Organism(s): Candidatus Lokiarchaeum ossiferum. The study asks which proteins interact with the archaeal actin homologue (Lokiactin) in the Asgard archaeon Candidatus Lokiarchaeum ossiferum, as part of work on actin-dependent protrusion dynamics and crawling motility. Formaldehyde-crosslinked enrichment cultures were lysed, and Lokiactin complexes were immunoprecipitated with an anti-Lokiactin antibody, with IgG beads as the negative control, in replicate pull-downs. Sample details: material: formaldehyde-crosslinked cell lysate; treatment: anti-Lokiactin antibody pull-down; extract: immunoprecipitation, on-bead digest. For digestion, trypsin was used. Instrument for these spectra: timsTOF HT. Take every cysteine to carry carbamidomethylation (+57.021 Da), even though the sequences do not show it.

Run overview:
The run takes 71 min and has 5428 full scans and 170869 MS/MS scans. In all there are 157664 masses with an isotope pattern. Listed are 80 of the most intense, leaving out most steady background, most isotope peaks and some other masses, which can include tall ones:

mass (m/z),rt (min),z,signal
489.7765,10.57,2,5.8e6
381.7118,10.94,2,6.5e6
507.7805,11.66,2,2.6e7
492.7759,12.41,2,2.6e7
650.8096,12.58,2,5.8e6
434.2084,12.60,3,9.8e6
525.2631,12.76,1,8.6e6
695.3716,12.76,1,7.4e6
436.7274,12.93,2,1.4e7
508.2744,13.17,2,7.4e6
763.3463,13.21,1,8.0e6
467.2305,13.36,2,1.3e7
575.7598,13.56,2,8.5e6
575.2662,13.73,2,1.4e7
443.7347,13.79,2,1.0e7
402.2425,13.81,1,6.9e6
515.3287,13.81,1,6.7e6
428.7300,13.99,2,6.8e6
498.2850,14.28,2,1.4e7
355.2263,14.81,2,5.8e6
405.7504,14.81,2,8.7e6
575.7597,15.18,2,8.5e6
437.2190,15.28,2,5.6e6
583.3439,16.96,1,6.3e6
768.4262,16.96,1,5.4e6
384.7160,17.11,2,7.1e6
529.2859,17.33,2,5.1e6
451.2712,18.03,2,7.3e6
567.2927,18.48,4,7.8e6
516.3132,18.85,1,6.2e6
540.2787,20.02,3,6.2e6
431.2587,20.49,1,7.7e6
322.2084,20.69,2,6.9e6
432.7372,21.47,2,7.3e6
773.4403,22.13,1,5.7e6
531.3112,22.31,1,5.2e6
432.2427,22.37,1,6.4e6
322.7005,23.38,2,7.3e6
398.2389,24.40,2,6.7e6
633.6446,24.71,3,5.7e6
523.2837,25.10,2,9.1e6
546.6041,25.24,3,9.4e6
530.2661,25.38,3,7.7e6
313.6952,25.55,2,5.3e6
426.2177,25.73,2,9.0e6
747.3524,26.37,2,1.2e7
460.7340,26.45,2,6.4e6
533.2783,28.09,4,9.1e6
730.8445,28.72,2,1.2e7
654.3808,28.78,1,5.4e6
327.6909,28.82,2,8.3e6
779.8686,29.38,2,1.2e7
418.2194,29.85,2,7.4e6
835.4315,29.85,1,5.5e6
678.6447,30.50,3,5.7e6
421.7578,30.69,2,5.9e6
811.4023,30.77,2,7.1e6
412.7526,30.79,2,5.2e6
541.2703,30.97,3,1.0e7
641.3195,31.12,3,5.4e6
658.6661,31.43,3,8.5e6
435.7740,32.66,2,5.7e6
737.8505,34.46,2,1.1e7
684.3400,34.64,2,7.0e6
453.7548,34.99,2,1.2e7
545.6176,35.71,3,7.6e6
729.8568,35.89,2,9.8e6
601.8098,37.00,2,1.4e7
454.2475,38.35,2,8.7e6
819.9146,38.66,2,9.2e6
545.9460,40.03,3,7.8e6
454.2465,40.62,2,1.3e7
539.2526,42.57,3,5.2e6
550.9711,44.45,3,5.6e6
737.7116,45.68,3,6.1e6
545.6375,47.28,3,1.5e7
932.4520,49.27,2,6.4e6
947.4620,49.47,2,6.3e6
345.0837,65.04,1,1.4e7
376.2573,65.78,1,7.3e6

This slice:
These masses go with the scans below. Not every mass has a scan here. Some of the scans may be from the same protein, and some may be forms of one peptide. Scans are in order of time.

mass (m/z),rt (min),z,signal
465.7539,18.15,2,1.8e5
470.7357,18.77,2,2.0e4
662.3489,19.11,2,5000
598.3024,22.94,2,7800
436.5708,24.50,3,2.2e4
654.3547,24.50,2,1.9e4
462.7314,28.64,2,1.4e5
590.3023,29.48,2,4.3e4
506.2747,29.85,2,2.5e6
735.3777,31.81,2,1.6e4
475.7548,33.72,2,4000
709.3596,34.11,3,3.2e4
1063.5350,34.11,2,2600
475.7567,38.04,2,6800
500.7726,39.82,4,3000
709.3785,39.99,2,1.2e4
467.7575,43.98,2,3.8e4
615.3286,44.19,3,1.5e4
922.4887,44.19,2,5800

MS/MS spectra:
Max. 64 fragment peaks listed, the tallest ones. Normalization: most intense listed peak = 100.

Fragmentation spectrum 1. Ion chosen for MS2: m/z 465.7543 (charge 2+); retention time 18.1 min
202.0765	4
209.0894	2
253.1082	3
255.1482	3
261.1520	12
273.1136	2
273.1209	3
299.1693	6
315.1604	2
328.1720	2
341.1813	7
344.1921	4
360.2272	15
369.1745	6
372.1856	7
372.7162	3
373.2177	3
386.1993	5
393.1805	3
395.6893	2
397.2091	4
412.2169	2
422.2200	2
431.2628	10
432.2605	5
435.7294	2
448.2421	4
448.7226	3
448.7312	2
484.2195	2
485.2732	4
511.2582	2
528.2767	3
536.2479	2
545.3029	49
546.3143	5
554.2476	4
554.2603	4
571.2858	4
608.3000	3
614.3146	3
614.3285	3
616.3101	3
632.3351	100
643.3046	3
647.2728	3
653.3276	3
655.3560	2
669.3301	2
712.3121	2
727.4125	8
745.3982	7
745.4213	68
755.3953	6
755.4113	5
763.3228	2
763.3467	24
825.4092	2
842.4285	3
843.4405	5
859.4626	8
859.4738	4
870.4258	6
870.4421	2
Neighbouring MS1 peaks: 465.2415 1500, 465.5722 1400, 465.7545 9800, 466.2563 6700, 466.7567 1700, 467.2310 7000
Assignments: 261.1520: y_2, 360.2272: y_3, 431.2628: y_4, 545.3029: y_5, 632.3351: y_6, 745.4213: y_7, 373.2177: y_7 2+, 859.4626: y_8, 299.1693: b_3, 386.1993: b_4, 571.2858: b_6, 528.2767: y_5-NH3, 614.3285: y_6-H2O, 727.4125: y_7-H2O, 842.4285: y_8-NH3, 369.1745: b_4-NH3, 554.2603: b_6-NH3, 653.3276: b_7-NH3, 273.1209: internal SNA, 372.1856: internal SNAV
Proposed peptide: ANLSNAVNK
Match confidence: 99%
Source protein: Crotonobetainyl-CoA reductase (NEF87_001191, A0ABY6HN16)

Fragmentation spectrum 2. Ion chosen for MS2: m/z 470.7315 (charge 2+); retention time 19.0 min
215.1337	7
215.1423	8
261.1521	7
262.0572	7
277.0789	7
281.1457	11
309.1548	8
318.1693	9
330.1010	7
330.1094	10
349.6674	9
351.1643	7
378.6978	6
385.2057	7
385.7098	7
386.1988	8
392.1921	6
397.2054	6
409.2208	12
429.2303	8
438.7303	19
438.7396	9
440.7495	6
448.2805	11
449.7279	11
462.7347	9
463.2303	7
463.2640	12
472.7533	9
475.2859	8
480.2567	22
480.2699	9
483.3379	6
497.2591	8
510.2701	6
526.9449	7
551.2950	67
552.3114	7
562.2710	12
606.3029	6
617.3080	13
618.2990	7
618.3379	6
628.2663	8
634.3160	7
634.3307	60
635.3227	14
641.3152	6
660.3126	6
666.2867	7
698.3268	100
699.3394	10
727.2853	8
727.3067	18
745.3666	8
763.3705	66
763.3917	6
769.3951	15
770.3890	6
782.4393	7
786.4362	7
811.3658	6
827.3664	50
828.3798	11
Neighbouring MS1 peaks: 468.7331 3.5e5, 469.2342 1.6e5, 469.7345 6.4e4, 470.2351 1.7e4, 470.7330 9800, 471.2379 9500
Assignments: 409.2208: y_3, 480.2567: y_4, 551.2950: y_5, 698.3268: y_6, 349.6674: y_6 2+, 827.3664: y_7, 392.1921: y_3-NH3, 463.2303: y_4-NH3, 634.3307: y_6-CH4SO, 763.3705: y_7-CH4SO, 397.2054: b_4-CH4SO, 215.1423: a_2, 438.7303: prec-CH4SO 2+
Proposed peptide: IEM[+15.9949]AAYAR
Match confidence: 99%
Source protein: Crotonobetainyl-CoA reductase (NEF87_001191, A0ABY6HN16)

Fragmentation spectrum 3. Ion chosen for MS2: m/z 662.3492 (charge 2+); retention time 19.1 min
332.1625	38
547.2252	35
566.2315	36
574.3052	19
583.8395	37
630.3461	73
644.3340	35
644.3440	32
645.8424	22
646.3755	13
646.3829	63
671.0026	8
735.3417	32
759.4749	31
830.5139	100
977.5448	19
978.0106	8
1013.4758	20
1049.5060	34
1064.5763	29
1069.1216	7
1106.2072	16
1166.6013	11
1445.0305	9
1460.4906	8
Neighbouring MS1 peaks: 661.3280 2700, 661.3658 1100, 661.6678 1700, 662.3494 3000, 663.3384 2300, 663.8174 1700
Assignments: 646.3829: y_6, 759.4749: y_7, 830.5139: y_8, 977.5448: y_9, 1064.5763: y_10, 735.3417: b_8, 1049.5060: b_11, 574.3052: y_11-H2O 2+, 547.2252: b_6-H2O, 332.1625: internal M[+15.9949]AI
Proposed peptide: ASTSM[+15.9949]AIGSNIKK
Match confidence: 99%
Source protein: Crotonobetainyl-CoA reductase (NEF87_001191, A0ABY6HN16)

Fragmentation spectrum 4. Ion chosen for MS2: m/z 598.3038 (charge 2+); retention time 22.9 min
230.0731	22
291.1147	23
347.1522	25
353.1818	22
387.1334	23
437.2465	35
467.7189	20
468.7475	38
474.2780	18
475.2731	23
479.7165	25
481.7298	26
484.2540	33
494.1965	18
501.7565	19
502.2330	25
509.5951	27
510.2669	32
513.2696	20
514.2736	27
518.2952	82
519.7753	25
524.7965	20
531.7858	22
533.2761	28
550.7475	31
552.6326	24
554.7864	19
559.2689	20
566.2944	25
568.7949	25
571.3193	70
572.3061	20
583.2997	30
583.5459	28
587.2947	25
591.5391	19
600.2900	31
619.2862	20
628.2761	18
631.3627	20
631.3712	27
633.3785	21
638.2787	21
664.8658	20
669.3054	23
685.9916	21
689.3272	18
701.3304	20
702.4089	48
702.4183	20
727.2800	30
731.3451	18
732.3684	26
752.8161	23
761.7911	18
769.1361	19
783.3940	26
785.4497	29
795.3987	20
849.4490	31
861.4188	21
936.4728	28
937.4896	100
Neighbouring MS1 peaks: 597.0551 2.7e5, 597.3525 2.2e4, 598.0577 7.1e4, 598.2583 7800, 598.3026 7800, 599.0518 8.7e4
Compared with scan 3, this peptide measures about 128.09 Da lighter. Shifted by that mass: scan 3's y_6 to 518.2952 (y_5 here), y_7 to 631.3712 (y_6 here), y_8 to 702.4183 (y_7 here), y_9 to 849.4490 (y_8 here), y_10 to 936.4728 (y_9 here).
Assignments: 518.2952: y_5, 631.3712: y_6, 702.4183: y_7, 849.4490: y_8, 936.4728: y_9, 468.7475: y_9 2+, 347.1522: b_4, 494.1965: b_5, 785.4497: y_8-CH4SO, 510.2669: y_10-H2O 2+
Proposed peptide: ASTSM[+15.9949]AIGSNIK
Match confidence: 90%
Source protein: Crotonobetainyl-CoA reductase (NEF87_001191, A0ABY6HN16)

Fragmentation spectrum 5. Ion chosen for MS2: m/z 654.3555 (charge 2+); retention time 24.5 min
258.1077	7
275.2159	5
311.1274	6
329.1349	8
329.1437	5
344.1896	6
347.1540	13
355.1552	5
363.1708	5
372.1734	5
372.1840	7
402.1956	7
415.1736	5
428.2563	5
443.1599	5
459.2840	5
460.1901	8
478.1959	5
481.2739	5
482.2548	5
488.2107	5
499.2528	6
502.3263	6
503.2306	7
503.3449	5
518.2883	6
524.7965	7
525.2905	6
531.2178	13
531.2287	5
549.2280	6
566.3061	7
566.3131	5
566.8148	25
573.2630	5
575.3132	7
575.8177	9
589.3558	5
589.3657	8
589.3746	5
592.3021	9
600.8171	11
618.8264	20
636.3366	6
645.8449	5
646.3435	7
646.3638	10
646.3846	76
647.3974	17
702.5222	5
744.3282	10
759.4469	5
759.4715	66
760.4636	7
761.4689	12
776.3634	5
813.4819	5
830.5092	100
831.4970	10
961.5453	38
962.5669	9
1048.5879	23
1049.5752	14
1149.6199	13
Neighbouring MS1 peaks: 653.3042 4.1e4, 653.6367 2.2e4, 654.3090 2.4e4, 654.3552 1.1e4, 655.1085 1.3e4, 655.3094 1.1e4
Compared with scan 3, this peptide measures about 15.99 Da lighter. Shared peaks include scan 3's y_6, y_7 and y_8. Shifted by that mass: that scan's y_9 to 961.5453, y_10 to 1048.5879.
Assignments: 502.3263: y_4, 589.3657: y_5, 646.3846: y_6, 759.4715: y_7, 830.5092: y_8, 961.5453: y_9, 481.2739: y_9 2+, 1048.5879: y_10, 524.7965: y_10 2+, 1149.6199: y_11, 575.3132: y_11 2+, 618.8264: y_12 2+, 347.1540: b_4, 478.1959: b_5, 549.2280: b_6, 813.4819: y_8-NH3, 566.3131: y_11-H2O 2+, 566.8148: y_11-NH3 2+, 329.1437: b_4-H2O, 460.1901: b_5-H2O, 531.2178: b_6-H2O, 645.8449: prec-NH3 2+, 372.1840: internal IGSN, 575.8177: y_11 2+ isotope, 646.3435: prec-NH3 2+ isotope
Proposed peptide: ASTSMAIGSNIKK
Match confidence: 99%
Source protein: Crotonobetainyl-CoA reductase (NEF87_001191, A0ABY6HN16)

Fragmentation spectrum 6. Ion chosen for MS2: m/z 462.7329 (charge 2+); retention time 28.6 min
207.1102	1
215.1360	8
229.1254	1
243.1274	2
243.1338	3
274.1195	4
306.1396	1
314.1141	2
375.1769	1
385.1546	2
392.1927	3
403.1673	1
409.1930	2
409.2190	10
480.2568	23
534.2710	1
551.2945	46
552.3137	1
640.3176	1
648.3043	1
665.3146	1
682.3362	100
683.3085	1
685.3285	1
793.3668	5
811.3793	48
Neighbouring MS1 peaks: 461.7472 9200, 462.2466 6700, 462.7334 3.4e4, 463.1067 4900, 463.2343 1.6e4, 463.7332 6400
Compared with scan 2, this peptide measures about 16.00 Da lighter. The peaks in common include that scan's y_3, y_4 and y_5. Moved by the same mass: scan 2's y_6 to 682.3362, y_7 to 811.3793.
Assignments: 409.2190: y_3, 480.2568: y_4, 551.2945: y_5, 682.3362: y_6, 811.3793: y_7, 243.1338: b_2, 392.1927: y_3-NH3, 534.2710: y_5-NH3, 665.3146: y_6-NH3, 793.3668: y_7-H2O, 215.1360: a_2, 403.1673: internal EMAA
Proposed peptide: IEMAAYAR
Match confidence: 99%
Source protein: Crotonobetainyl-CoA reductase (NEF87_001191, A0ABY6HN16)

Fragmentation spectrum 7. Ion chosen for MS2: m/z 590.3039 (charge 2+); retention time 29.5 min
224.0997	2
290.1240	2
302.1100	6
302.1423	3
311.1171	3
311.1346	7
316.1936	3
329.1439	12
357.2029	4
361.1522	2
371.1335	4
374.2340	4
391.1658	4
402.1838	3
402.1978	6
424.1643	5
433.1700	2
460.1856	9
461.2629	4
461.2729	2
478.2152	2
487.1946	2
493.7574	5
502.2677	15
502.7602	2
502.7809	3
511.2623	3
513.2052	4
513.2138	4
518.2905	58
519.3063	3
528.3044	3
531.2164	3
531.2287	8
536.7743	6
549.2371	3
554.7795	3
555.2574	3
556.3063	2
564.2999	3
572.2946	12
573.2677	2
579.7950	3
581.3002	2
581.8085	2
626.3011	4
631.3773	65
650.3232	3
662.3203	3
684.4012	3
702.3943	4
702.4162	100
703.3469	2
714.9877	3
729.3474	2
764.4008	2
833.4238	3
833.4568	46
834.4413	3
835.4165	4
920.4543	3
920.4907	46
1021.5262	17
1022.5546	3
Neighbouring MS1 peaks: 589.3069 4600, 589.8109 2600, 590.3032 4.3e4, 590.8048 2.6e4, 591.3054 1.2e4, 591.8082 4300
Relative to scan 4, this peptide measures about 16.00 Da lighter. Recurring here: that scan's y_5, y_6 and y_7. Shifted by that mass: scan 4's y_8 to 833.4568, y_9 to 920.4907.
Assignments: 374.2340: y_3, 461.2729: y_4, 518.2905: y_5, 631.3773: y_6, 316.1936: y_6 2+, 702.4162: y_7, 833.4568: y_8, 920.4907: y_9, 1021.5262: y_10, 554.7795: y_11 2+, 549.2371: b_6, 662.3203: b_7, 684.4012: y_7-H2O, 502.2677: y_10-H2O 2+, 502.7602: y_10-NH3 2+, 329.1439: b_4-H2O, 460.1856: b_5-H2O, 531.2287: b_6-H2O, 581.3002: prec-H2O 2+, 391.1658: internal TSMA
Proposed peptide: ASTSMAIGSNIK
Match confidence: 99%
Source protein: Crotonobetainyl-CoA reductase (NEF87_001191, A0ABY6HN16)

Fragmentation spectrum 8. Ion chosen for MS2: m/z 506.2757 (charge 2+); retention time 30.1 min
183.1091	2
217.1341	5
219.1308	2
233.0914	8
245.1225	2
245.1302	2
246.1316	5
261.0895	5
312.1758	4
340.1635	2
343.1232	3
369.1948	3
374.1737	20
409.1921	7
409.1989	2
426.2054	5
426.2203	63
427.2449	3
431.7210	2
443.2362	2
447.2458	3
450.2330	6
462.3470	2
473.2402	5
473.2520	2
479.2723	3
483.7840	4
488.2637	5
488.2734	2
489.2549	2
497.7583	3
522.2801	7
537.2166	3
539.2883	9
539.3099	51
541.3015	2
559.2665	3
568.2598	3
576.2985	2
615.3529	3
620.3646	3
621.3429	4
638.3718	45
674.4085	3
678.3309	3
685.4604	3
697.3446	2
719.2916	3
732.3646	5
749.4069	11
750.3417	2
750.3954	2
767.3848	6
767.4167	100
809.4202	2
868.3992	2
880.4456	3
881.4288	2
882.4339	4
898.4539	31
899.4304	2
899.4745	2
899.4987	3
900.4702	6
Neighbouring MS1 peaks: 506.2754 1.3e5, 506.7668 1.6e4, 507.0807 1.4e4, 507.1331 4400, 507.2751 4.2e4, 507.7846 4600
Assignments: 312.1758: y_2, 369.1948: y_3, 426.2203: y_4, 539.3099: y_5, 638.3718: y_6, 767.4167: y_7, 898.4539: y_8, 245.1302: b_2, 374.1737: b_3, 473.2402: b_4, 409.1921: y_4-NH3, 522.2801: y_5-NH3, 621.3429: y_6-NH3, 749.4069: y_7-H2O, 750.3954: y_7-NH3, 880.4456: y_8-H2O, 881.4288: y_8-NH3, 217.1341: a_2, 497.7583: prec-NH3 2+, 261.0895: internal ME
Proposed peptide: LMEVLGGHR
Match confidence: 99%
Source protein: Crotonobetainyl-CoA reductase (NEF87_001191, A0ABY6HN16)

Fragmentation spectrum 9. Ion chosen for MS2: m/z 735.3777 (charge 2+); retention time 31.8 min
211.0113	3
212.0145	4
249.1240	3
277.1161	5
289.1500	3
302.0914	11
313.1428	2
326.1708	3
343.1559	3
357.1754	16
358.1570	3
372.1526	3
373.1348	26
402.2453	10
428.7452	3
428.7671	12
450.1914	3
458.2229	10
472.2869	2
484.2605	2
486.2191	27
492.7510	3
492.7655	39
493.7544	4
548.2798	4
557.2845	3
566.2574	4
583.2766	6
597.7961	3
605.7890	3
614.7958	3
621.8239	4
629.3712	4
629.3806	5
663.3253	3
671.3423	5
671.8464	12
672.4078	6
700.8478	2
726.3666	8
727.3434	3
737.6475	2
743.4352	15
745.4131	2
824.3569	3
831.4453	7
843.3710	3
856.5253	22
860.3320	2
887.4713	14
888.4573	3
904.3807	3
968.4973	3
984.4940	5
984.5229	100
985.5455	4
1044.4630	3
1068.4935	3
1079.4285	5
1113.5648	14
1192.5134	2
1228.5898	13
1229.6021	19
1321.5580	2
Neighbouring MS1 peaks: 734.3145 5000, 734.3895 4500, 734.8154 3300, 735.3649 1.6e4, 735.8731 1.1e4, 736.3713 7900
Assignments: 402.2453: y_3, 629.3712: y_5, 887.4713: y_8, 984.5229: y_9, 492.7655: y_9 2+, 1113.5648: y_10, 557.2845: y_10 2+, 1228.5898: y_11, 614.7958: y_11 2+, 671.3423: y_12 2+, 357.1754: b_4, 486.2191: b_5, 583.2766: b_6, 1068.4935: b_11, 548.2798: y_10-H2O 2+, 605.7890: y_11-H2O 2+, 458.2229: a_5, 726.3666: prec-H2O 2+, 1229.6021: y_11 isotope
Proposed peptide: GAIDEPGSNNIINR
Match confidence: 99%
Source protein: Crotonobetainyl-CoA reductase (NEF87_001191, A0ABY6HN16)

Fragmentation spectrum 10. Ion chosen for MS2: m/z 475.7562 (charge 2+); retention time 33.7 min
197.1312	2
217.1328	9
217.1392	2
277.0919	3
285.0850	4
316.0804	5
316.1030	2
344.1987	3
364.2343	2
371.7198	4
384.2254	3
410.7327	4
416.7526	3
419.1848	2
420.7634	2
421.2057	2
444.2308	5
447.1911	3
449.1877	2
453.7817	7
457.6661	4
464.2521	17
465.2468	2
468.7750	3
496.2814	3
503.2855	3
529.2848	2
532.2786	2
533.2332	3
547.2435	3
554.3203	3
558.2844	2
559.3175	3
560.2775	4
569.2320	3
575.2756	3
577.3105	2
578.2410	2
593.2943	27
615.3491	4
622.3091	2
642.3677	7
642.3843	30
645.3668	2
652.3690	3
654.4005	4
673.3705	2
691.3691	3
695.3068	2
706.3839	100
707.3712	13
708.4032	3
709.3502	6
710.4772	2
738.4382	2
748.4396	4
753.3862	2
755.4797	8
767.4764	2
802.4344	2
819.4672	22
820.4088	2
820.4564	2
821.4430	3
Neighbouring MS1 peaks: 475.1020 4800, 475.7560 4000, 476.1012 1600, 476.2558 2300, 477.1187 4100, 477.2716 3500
Assignments: 464.2521: y_4, 593.2943: y_5, 706.3839: y_6, 819.4672: y_7, 575.2756: y_5-H2O, 642.3843: y_6-CH4SO, 802.4344: y_7-NH3, 217.1392: a_2, 447.1911: internal IEM[+15.9949]G
Proposed peptide: MIIEM[+15.9949]GLK
Match confidence: 95%
Source protein: Crotonobetainyl-CoA reductase (NEF87_001191, A0ABY6HN16)

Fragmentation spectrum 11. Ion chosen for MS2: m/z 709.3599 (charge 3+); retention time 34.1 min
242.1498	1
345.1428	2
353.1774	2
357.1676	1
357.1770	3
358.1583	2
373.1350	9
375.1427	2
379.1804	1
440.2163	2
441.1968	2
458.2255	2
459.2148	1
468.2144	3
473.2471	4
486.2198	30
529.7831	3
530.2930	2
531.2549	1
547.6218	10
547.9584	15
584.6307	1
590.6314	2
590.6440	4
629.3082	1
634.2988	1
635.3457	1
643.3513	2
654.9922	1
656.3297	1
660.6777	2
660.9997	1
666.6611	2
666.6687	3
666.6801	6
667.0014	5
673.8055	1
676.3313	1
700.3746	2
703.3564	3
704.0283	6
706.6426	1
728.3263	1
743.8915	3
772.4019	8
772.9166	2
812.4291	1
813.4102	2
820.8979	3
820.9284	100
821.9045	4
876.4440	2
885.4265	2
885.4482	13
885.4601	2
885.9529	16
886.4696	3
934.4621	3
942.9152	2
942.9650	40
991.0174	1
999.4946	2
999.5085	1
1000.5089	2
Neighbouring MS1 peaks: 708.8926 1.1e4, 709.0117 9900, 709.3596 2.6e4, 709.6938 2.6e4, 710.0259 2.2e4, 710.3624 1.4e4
Compared with scan 9, the neutral mass is about 656.32 Da heavier. The peaks in common include scan 9's b_4 and b_5. Moved by the same mass, divided by the ion's charge: that scan's y_9 2+ to 820.9284 (y_15 2+ here), y_10 2+ to 885.4482 (y_16 2+ here), y_11 2+ to 942.9650 (y_17 2+ here), y_12 2+ to 999.5085 (y_18 2+ here).
Assignments: 473.2471: y_8 2+, 643.3513: y_11 2+, 700.3746: y_12 2+, 743.8915: y_13 2+, 772.4019: y_14 2+, 820.9284: y_15 2+, 885.4482: y_16 2+, 942.9650: y_17 2+, 999.5085: y_18 2+, 666.6687: y_18 3+, 242.1498: b_3, 357.1770: b_4, 486.2198: b_5, 876.4440: y_16-H2O 2+, 468.2144: b_5-H2O, 458.2255: a_5, 703.3564: prec-H2O 3+, 358.1583: internal IDE, 667.0014: y_18 3+ isotope, 885.9529: y_16 2+ isotope
Proposed peptide: GAIDEPGSNNIINRGENISR
Match confidence: 99%
Source protein: Crotonobetainyl-CoA reductase (NEF87_001191, A0ABY6HN16)

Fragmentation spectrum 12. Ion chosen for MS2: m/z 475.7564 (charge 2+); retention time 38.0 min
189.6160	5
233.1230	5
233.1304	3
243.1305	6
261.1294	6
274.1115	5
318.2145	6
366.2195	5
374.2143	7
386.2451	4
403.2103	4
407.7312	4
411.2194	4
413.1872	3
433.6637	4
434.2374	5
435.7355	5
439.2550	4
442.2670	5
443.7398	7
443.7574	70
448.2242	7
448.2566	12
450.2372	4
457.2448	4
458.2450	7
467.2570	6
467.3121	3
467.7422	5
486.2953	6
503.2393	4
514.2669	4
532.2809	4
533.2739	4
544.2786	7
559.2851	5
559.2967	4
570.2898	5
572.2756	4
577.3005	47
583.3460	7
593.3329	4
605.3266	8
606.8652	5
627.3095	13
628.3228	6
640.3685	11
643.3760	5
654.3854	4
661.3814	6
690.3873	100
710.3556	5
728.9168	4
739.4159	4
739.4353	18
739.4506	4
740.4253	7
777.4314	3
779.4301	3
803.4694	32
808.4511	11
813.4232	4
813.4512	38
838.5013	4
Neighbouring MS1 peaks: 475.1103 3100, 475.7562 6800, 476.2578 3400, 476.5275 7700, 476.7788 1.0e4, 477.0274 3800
Assignments: 448.2566: y_4, 577.3005: y_5, 690.3873: y_6, 803.4694: y_7, 261.1294: b_2, 374.2143: b_3, 559.2851: y_5-H2O, 439.2550: b_4-CH4SO, 233.1304: a_2, 443.7574: prec-CH4SO 2+
Proposed peptide: M[+15.9949]IIEMGLK
Match confidence: 95%
Source protein: Crotonobetainyl-CoA reductase (NEF87_001191, A0ABY6HN16)

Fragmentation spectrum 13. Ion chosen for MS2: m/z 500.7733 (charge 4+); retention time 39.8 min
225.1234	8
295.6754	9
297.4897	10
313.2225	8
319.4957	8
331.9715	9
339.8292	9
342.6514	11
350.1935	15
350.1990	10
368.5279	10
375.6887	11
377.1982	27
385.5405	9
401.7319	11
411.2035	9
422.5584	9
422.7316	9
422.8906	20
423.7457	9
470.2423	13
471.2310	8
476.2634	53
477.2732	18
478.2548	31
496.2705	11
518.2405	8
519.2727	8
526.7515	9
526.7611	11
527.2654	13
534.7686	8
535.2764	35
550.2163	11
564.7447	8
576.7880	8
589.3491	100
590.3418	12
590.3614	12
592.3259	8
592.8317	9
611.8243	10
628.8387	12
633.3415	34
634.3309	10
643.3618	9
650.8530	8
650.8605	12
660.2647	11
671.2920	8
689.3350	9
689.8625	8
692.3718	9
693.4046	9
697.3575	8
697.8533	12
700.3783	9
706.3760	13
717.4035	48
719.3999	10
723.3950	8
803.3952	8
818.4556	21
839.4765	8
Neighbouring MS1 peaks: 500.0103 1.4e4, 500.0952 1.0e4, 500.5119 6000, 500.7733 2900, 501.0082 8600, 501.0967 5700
Assignments: 377.1982: y_3, 476.2634: y_4, 589.3491: y_5, 717.4035: y_6, 818.4556: y_7, 471.2310: b_4, 478.2548: b_8 2+, 535.2764: b_9 2+, 706.3760: b_12 2+, 700.3783: y_6-NH3, 692.3718: y_12-H2O 2+, 526.7611: b_9-NH3 2+, 633.3415: b_11-H2O 2+, 697.3575: b_12-H2O 2+, 697.8533: b_12-NH3 2+, 496.2705: prec-H2O 4+, 527.2654: b_9-NH3 2+ isotope
Proposed peptide: REQGKVEQNITQLVMAR
Match confidence: 99%
Source protein: Crotonobetainyl-CoA reductase (NEF87_001191, A0ABY6HN16)

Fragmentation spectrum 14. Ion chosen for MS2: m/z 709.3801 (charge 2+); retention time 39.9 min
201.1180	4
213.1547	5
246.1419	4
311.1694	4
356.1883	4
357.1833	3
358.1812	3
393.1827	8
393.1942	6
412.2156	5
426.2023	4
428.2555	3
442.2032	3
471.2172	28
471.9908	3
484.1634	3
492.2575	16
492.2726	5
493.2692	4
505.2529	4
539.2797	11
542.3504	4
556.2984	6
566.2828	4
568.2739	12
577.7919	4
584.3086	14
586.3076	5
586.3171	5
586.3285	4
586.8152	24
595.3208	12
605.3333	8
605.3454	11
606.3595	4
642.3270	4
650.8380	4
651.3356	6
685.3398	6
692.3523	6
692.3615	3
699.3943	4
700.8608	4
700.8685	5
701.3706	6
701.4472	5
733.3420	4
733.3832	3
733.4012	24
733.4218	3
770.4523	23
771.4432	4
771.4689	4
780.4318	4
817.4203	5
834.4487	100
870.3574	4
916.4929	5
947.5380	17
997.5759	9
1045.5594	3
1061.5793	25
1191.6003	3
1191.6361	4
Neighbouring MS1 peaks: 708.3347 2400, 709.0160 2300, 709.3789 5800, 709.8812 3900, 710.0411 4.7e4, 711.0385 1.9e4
Assignments: 393.1942: y_3, 492.2575: y_4, 605.3454: y_5, 733.4012: y_6, 834.4487: y_7, 947.5380: y_8, 1061.5793: y_9, 595.3208: y_10 2+, 357.1833: b_3, 471.2172: b_4, 584.3086: b_5, 685.3398: b_6, 770.4523: y_7-CH4SO, 817.4203: y_7-NH3, 997.5759: y_9-CH4SO, 586.3171: y_10-H2O 2+, 586.8152: y_10-NH3 2+, 650.8380: y_11-H2O 2+, 651.3356: y_11-NH3 2+, 566.2828: b_5-H2O, 700.8608: prec-NH3 2+
Proposed peptide: VEQNITQLVM[+15.9949]AR
Match confidence: 99%
Source protein: Crotonobetainyl-CoA reductase (NEF87_001191, A0ABY6HN16)

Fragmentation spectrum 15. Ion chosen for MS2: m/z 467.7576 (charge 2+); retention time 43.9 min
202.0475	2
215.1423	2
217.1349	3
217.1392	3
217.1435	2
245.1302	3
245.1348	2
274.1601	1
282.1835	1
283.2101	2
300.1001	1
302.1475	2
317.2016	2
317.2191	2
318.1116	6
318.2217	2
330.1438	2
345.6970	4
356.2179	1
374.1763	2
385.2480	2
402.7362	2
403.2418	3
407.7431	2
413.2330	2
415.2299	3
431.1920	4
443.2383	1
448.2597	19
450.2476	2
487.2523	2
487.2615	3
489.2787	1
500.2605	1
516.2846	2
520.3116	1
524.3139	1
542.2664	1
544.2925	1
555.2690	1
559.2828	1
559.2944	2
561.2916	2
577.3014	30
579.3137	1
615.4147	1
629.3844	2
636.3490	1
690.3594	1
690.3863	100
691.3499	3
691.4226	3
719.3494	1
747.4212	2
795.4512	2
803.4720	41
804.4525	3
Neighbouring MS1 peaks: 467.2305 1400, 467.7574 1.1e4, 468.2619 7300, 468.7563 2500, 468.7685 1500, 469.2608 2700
Compared with scan 10, this peptide measures about 16.00 Da lighter. Shifted by that mass: scan 10's y_4 to 448.2597, y_5 to 577.3014, y_6 to 690.3863, y_7 to 803.4720.
Assignments: 317.2191: y_3, 448.2597: y_4, 577.3014: y_5, 690.3863: y_6, 345.6970: y_6 2+, 803.4720: y_7, 245.1302: b_2, 487.2615: b_4, 559.2944: y_5-H2O, 217.1349: a_2, 300.1001: internal EMG-H2O, 318.1116: internal EMG, 356.2179: internal IIE, 374.1763: internal IEM
Proposed peptide: MIIEMGLK
Match confidence: 99%
Source protein: Crotonobetainyl-CoA reductase (NEF87_001191, A0ABY6HN16)

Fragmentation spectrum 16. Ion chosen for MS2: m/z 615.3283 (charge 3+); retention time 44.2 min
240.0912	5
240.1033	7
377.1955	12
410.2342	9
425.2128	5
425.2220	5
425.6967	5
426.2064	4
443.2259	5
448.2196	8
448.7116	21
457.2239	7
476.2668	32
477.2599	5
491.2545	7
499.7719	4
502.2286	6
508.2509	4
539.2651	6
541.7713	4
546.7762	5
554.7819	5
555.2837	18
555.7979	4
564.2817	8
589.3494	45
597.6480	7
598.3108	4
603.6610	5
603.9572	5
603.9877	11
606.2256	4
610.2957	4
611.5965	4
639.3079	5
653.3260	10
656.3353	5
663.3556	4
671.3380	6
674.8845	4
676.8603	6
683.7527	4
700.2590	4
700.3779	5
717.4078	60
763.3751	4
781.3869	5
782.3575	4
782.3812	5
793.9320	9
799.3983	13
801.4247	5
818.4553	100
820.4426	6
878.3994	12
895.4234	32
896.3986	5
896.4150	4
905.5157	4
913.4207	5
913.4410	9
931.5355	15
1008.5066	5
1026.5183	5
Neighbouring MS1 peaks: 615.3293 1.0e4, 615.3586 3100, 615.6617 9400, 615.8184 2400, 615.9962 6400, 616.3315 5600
Compared with scan 13, the neutral mass is about 156.10 Da lighter. Shared peaks include that scan's y_3, y_4, y_5, y_6 and y_7. Shifted by that mass, divided by the ion's charge: that scan's b_9 2+ to 457.2239 (b_8 2+ here).
Assignments: 377.1955: y_3, 476.2668: y_4, 589.3494: y_5, 717.4078: y_6, 818.4553: y_7, 931.5355: y_8, 793.9320: y_14 2+, 443.2259: b_4, 671.3380: b_6, 799.3983: b_7, 913.4410: b_8, 457.2239: b_8 2+, 1026.5183: b_9, 564.2817: b_10 2+, 700.3779: y_6-NH3, 801.4247: y_7-NH3, 425.2128: b_4-H2O, 426.2064: b_4-NH3, 653.3260: b_6-H2O, 781.3869: b_7-H2O, 782.3575: b_7-NH3, 895.4234: b_8-H2O, 896.4150: b_8-NH3, 448.2196: b_8-H2O 2+, 448.7116: b_8-NH3 2+, 1008.5066: b_9-H2O, 555.2837: b_10-H2O 2+
Proposed peptide: EQGKVEQNITQLVMAR
Match confidence: 99%
Source protein: Crotonobetainyl-CoA reductase (NEF87_001191, A0ABY6HN16)

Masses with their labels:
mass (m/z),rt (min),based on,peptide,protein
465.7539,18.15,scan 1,ANLSNAVNK,Crotonobetainyl-CoA reductase (A0ABY6HN16)
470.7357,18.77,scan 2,IEM[+15.9949]AAYAR,Crotonobetainyl-CoA reductase (A0ABY6HN16)
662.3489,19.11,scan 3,ASTSM[+15.9949]AIGSNIKK,Crotonobetainyl-CoA reductase (A0ABY6HN16)
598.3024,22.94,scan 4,ASTSM[+15.9949]AIGSNIK,Crotonobetainyl-CoA reductase (A0ABY6HN16)
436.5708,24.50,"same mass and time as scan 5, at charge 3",ASTSMAIGSNIKK,Crotonobetainyl-CoA reductase (A0ABY6HN16)
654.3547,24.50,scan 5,ASTSMAIGSNIKK,Crotonobetainyl-CoA reductase (A0ABY6HN16)
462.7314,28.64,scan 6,IEMAAYAR,Crotonobetainyl-CoA reductase (A0ABY6HN16)
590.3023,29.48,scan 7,ASTSMAIGSNIK,Crotonobetainyl-CoA reductase (A0ABY6HN16)
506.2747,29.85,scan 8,LMEVLGGHR,Crotonobetainyl-CoA reductase (A0ABY6HN16)
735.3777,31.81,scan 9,GAIDEPGSNNIINR,Crotonobetainyl-CoA reductase (A0ABY6HN16)
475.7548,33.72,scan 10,MIIEM[+15.9949]GLK,Crotonobetainyl-CoA reductase (A0ABY6HN16)
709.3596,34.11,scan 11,GAIDEPGSNNIINRGENISR,Crotonobetainyl-CoA reductase (A0ABY6HN16)
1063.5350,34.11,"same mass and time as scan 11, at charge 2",GAIDEPGSNNIINRGENISR,Crotonobetainyl-CoA reductase (A0ABY6HN16)
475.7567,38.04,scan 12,M[+15.9949]IIEMGLK,Crotonobetainyl-CoA reductase (A0ABY6HN16)
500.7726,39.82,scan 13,REQGKVEQNITQLVMAR,Crotonobetainyl-CoA reductase (A0ABY6HN16)
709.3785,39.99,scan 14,VEQNITQLVM[+15.9949]AR,Crotonobetainyl-CoA reductase (A0ABY6HN16)
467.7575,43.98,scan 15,MIIEMGLK,Crotonobetainyl-CoA reductase (A0ABY6HN16)
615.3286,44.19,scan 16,EQGKVEQNITQLVMAR,Crotonobetainyl-CoA reductase (A0ABY6HN16)
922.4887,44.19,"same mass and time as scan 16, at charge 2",EQGKVEQNITQLVMAR,Crotonobetainyl-CoA reductase (A0ABY6HN16)

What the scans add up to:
- Scans 1, 2, 3, 4, 5, 6, 7, 8, 9, 10, 11, 12, 13, 14, 15 and 16: 11 peptides of Crotonobetainyl-CoA reductase (NEF87_001191, A0ABY6HN16). These scans cover residues 394-422, 427-447, 450-466, 484-492 and 503-510 of its 530 residues.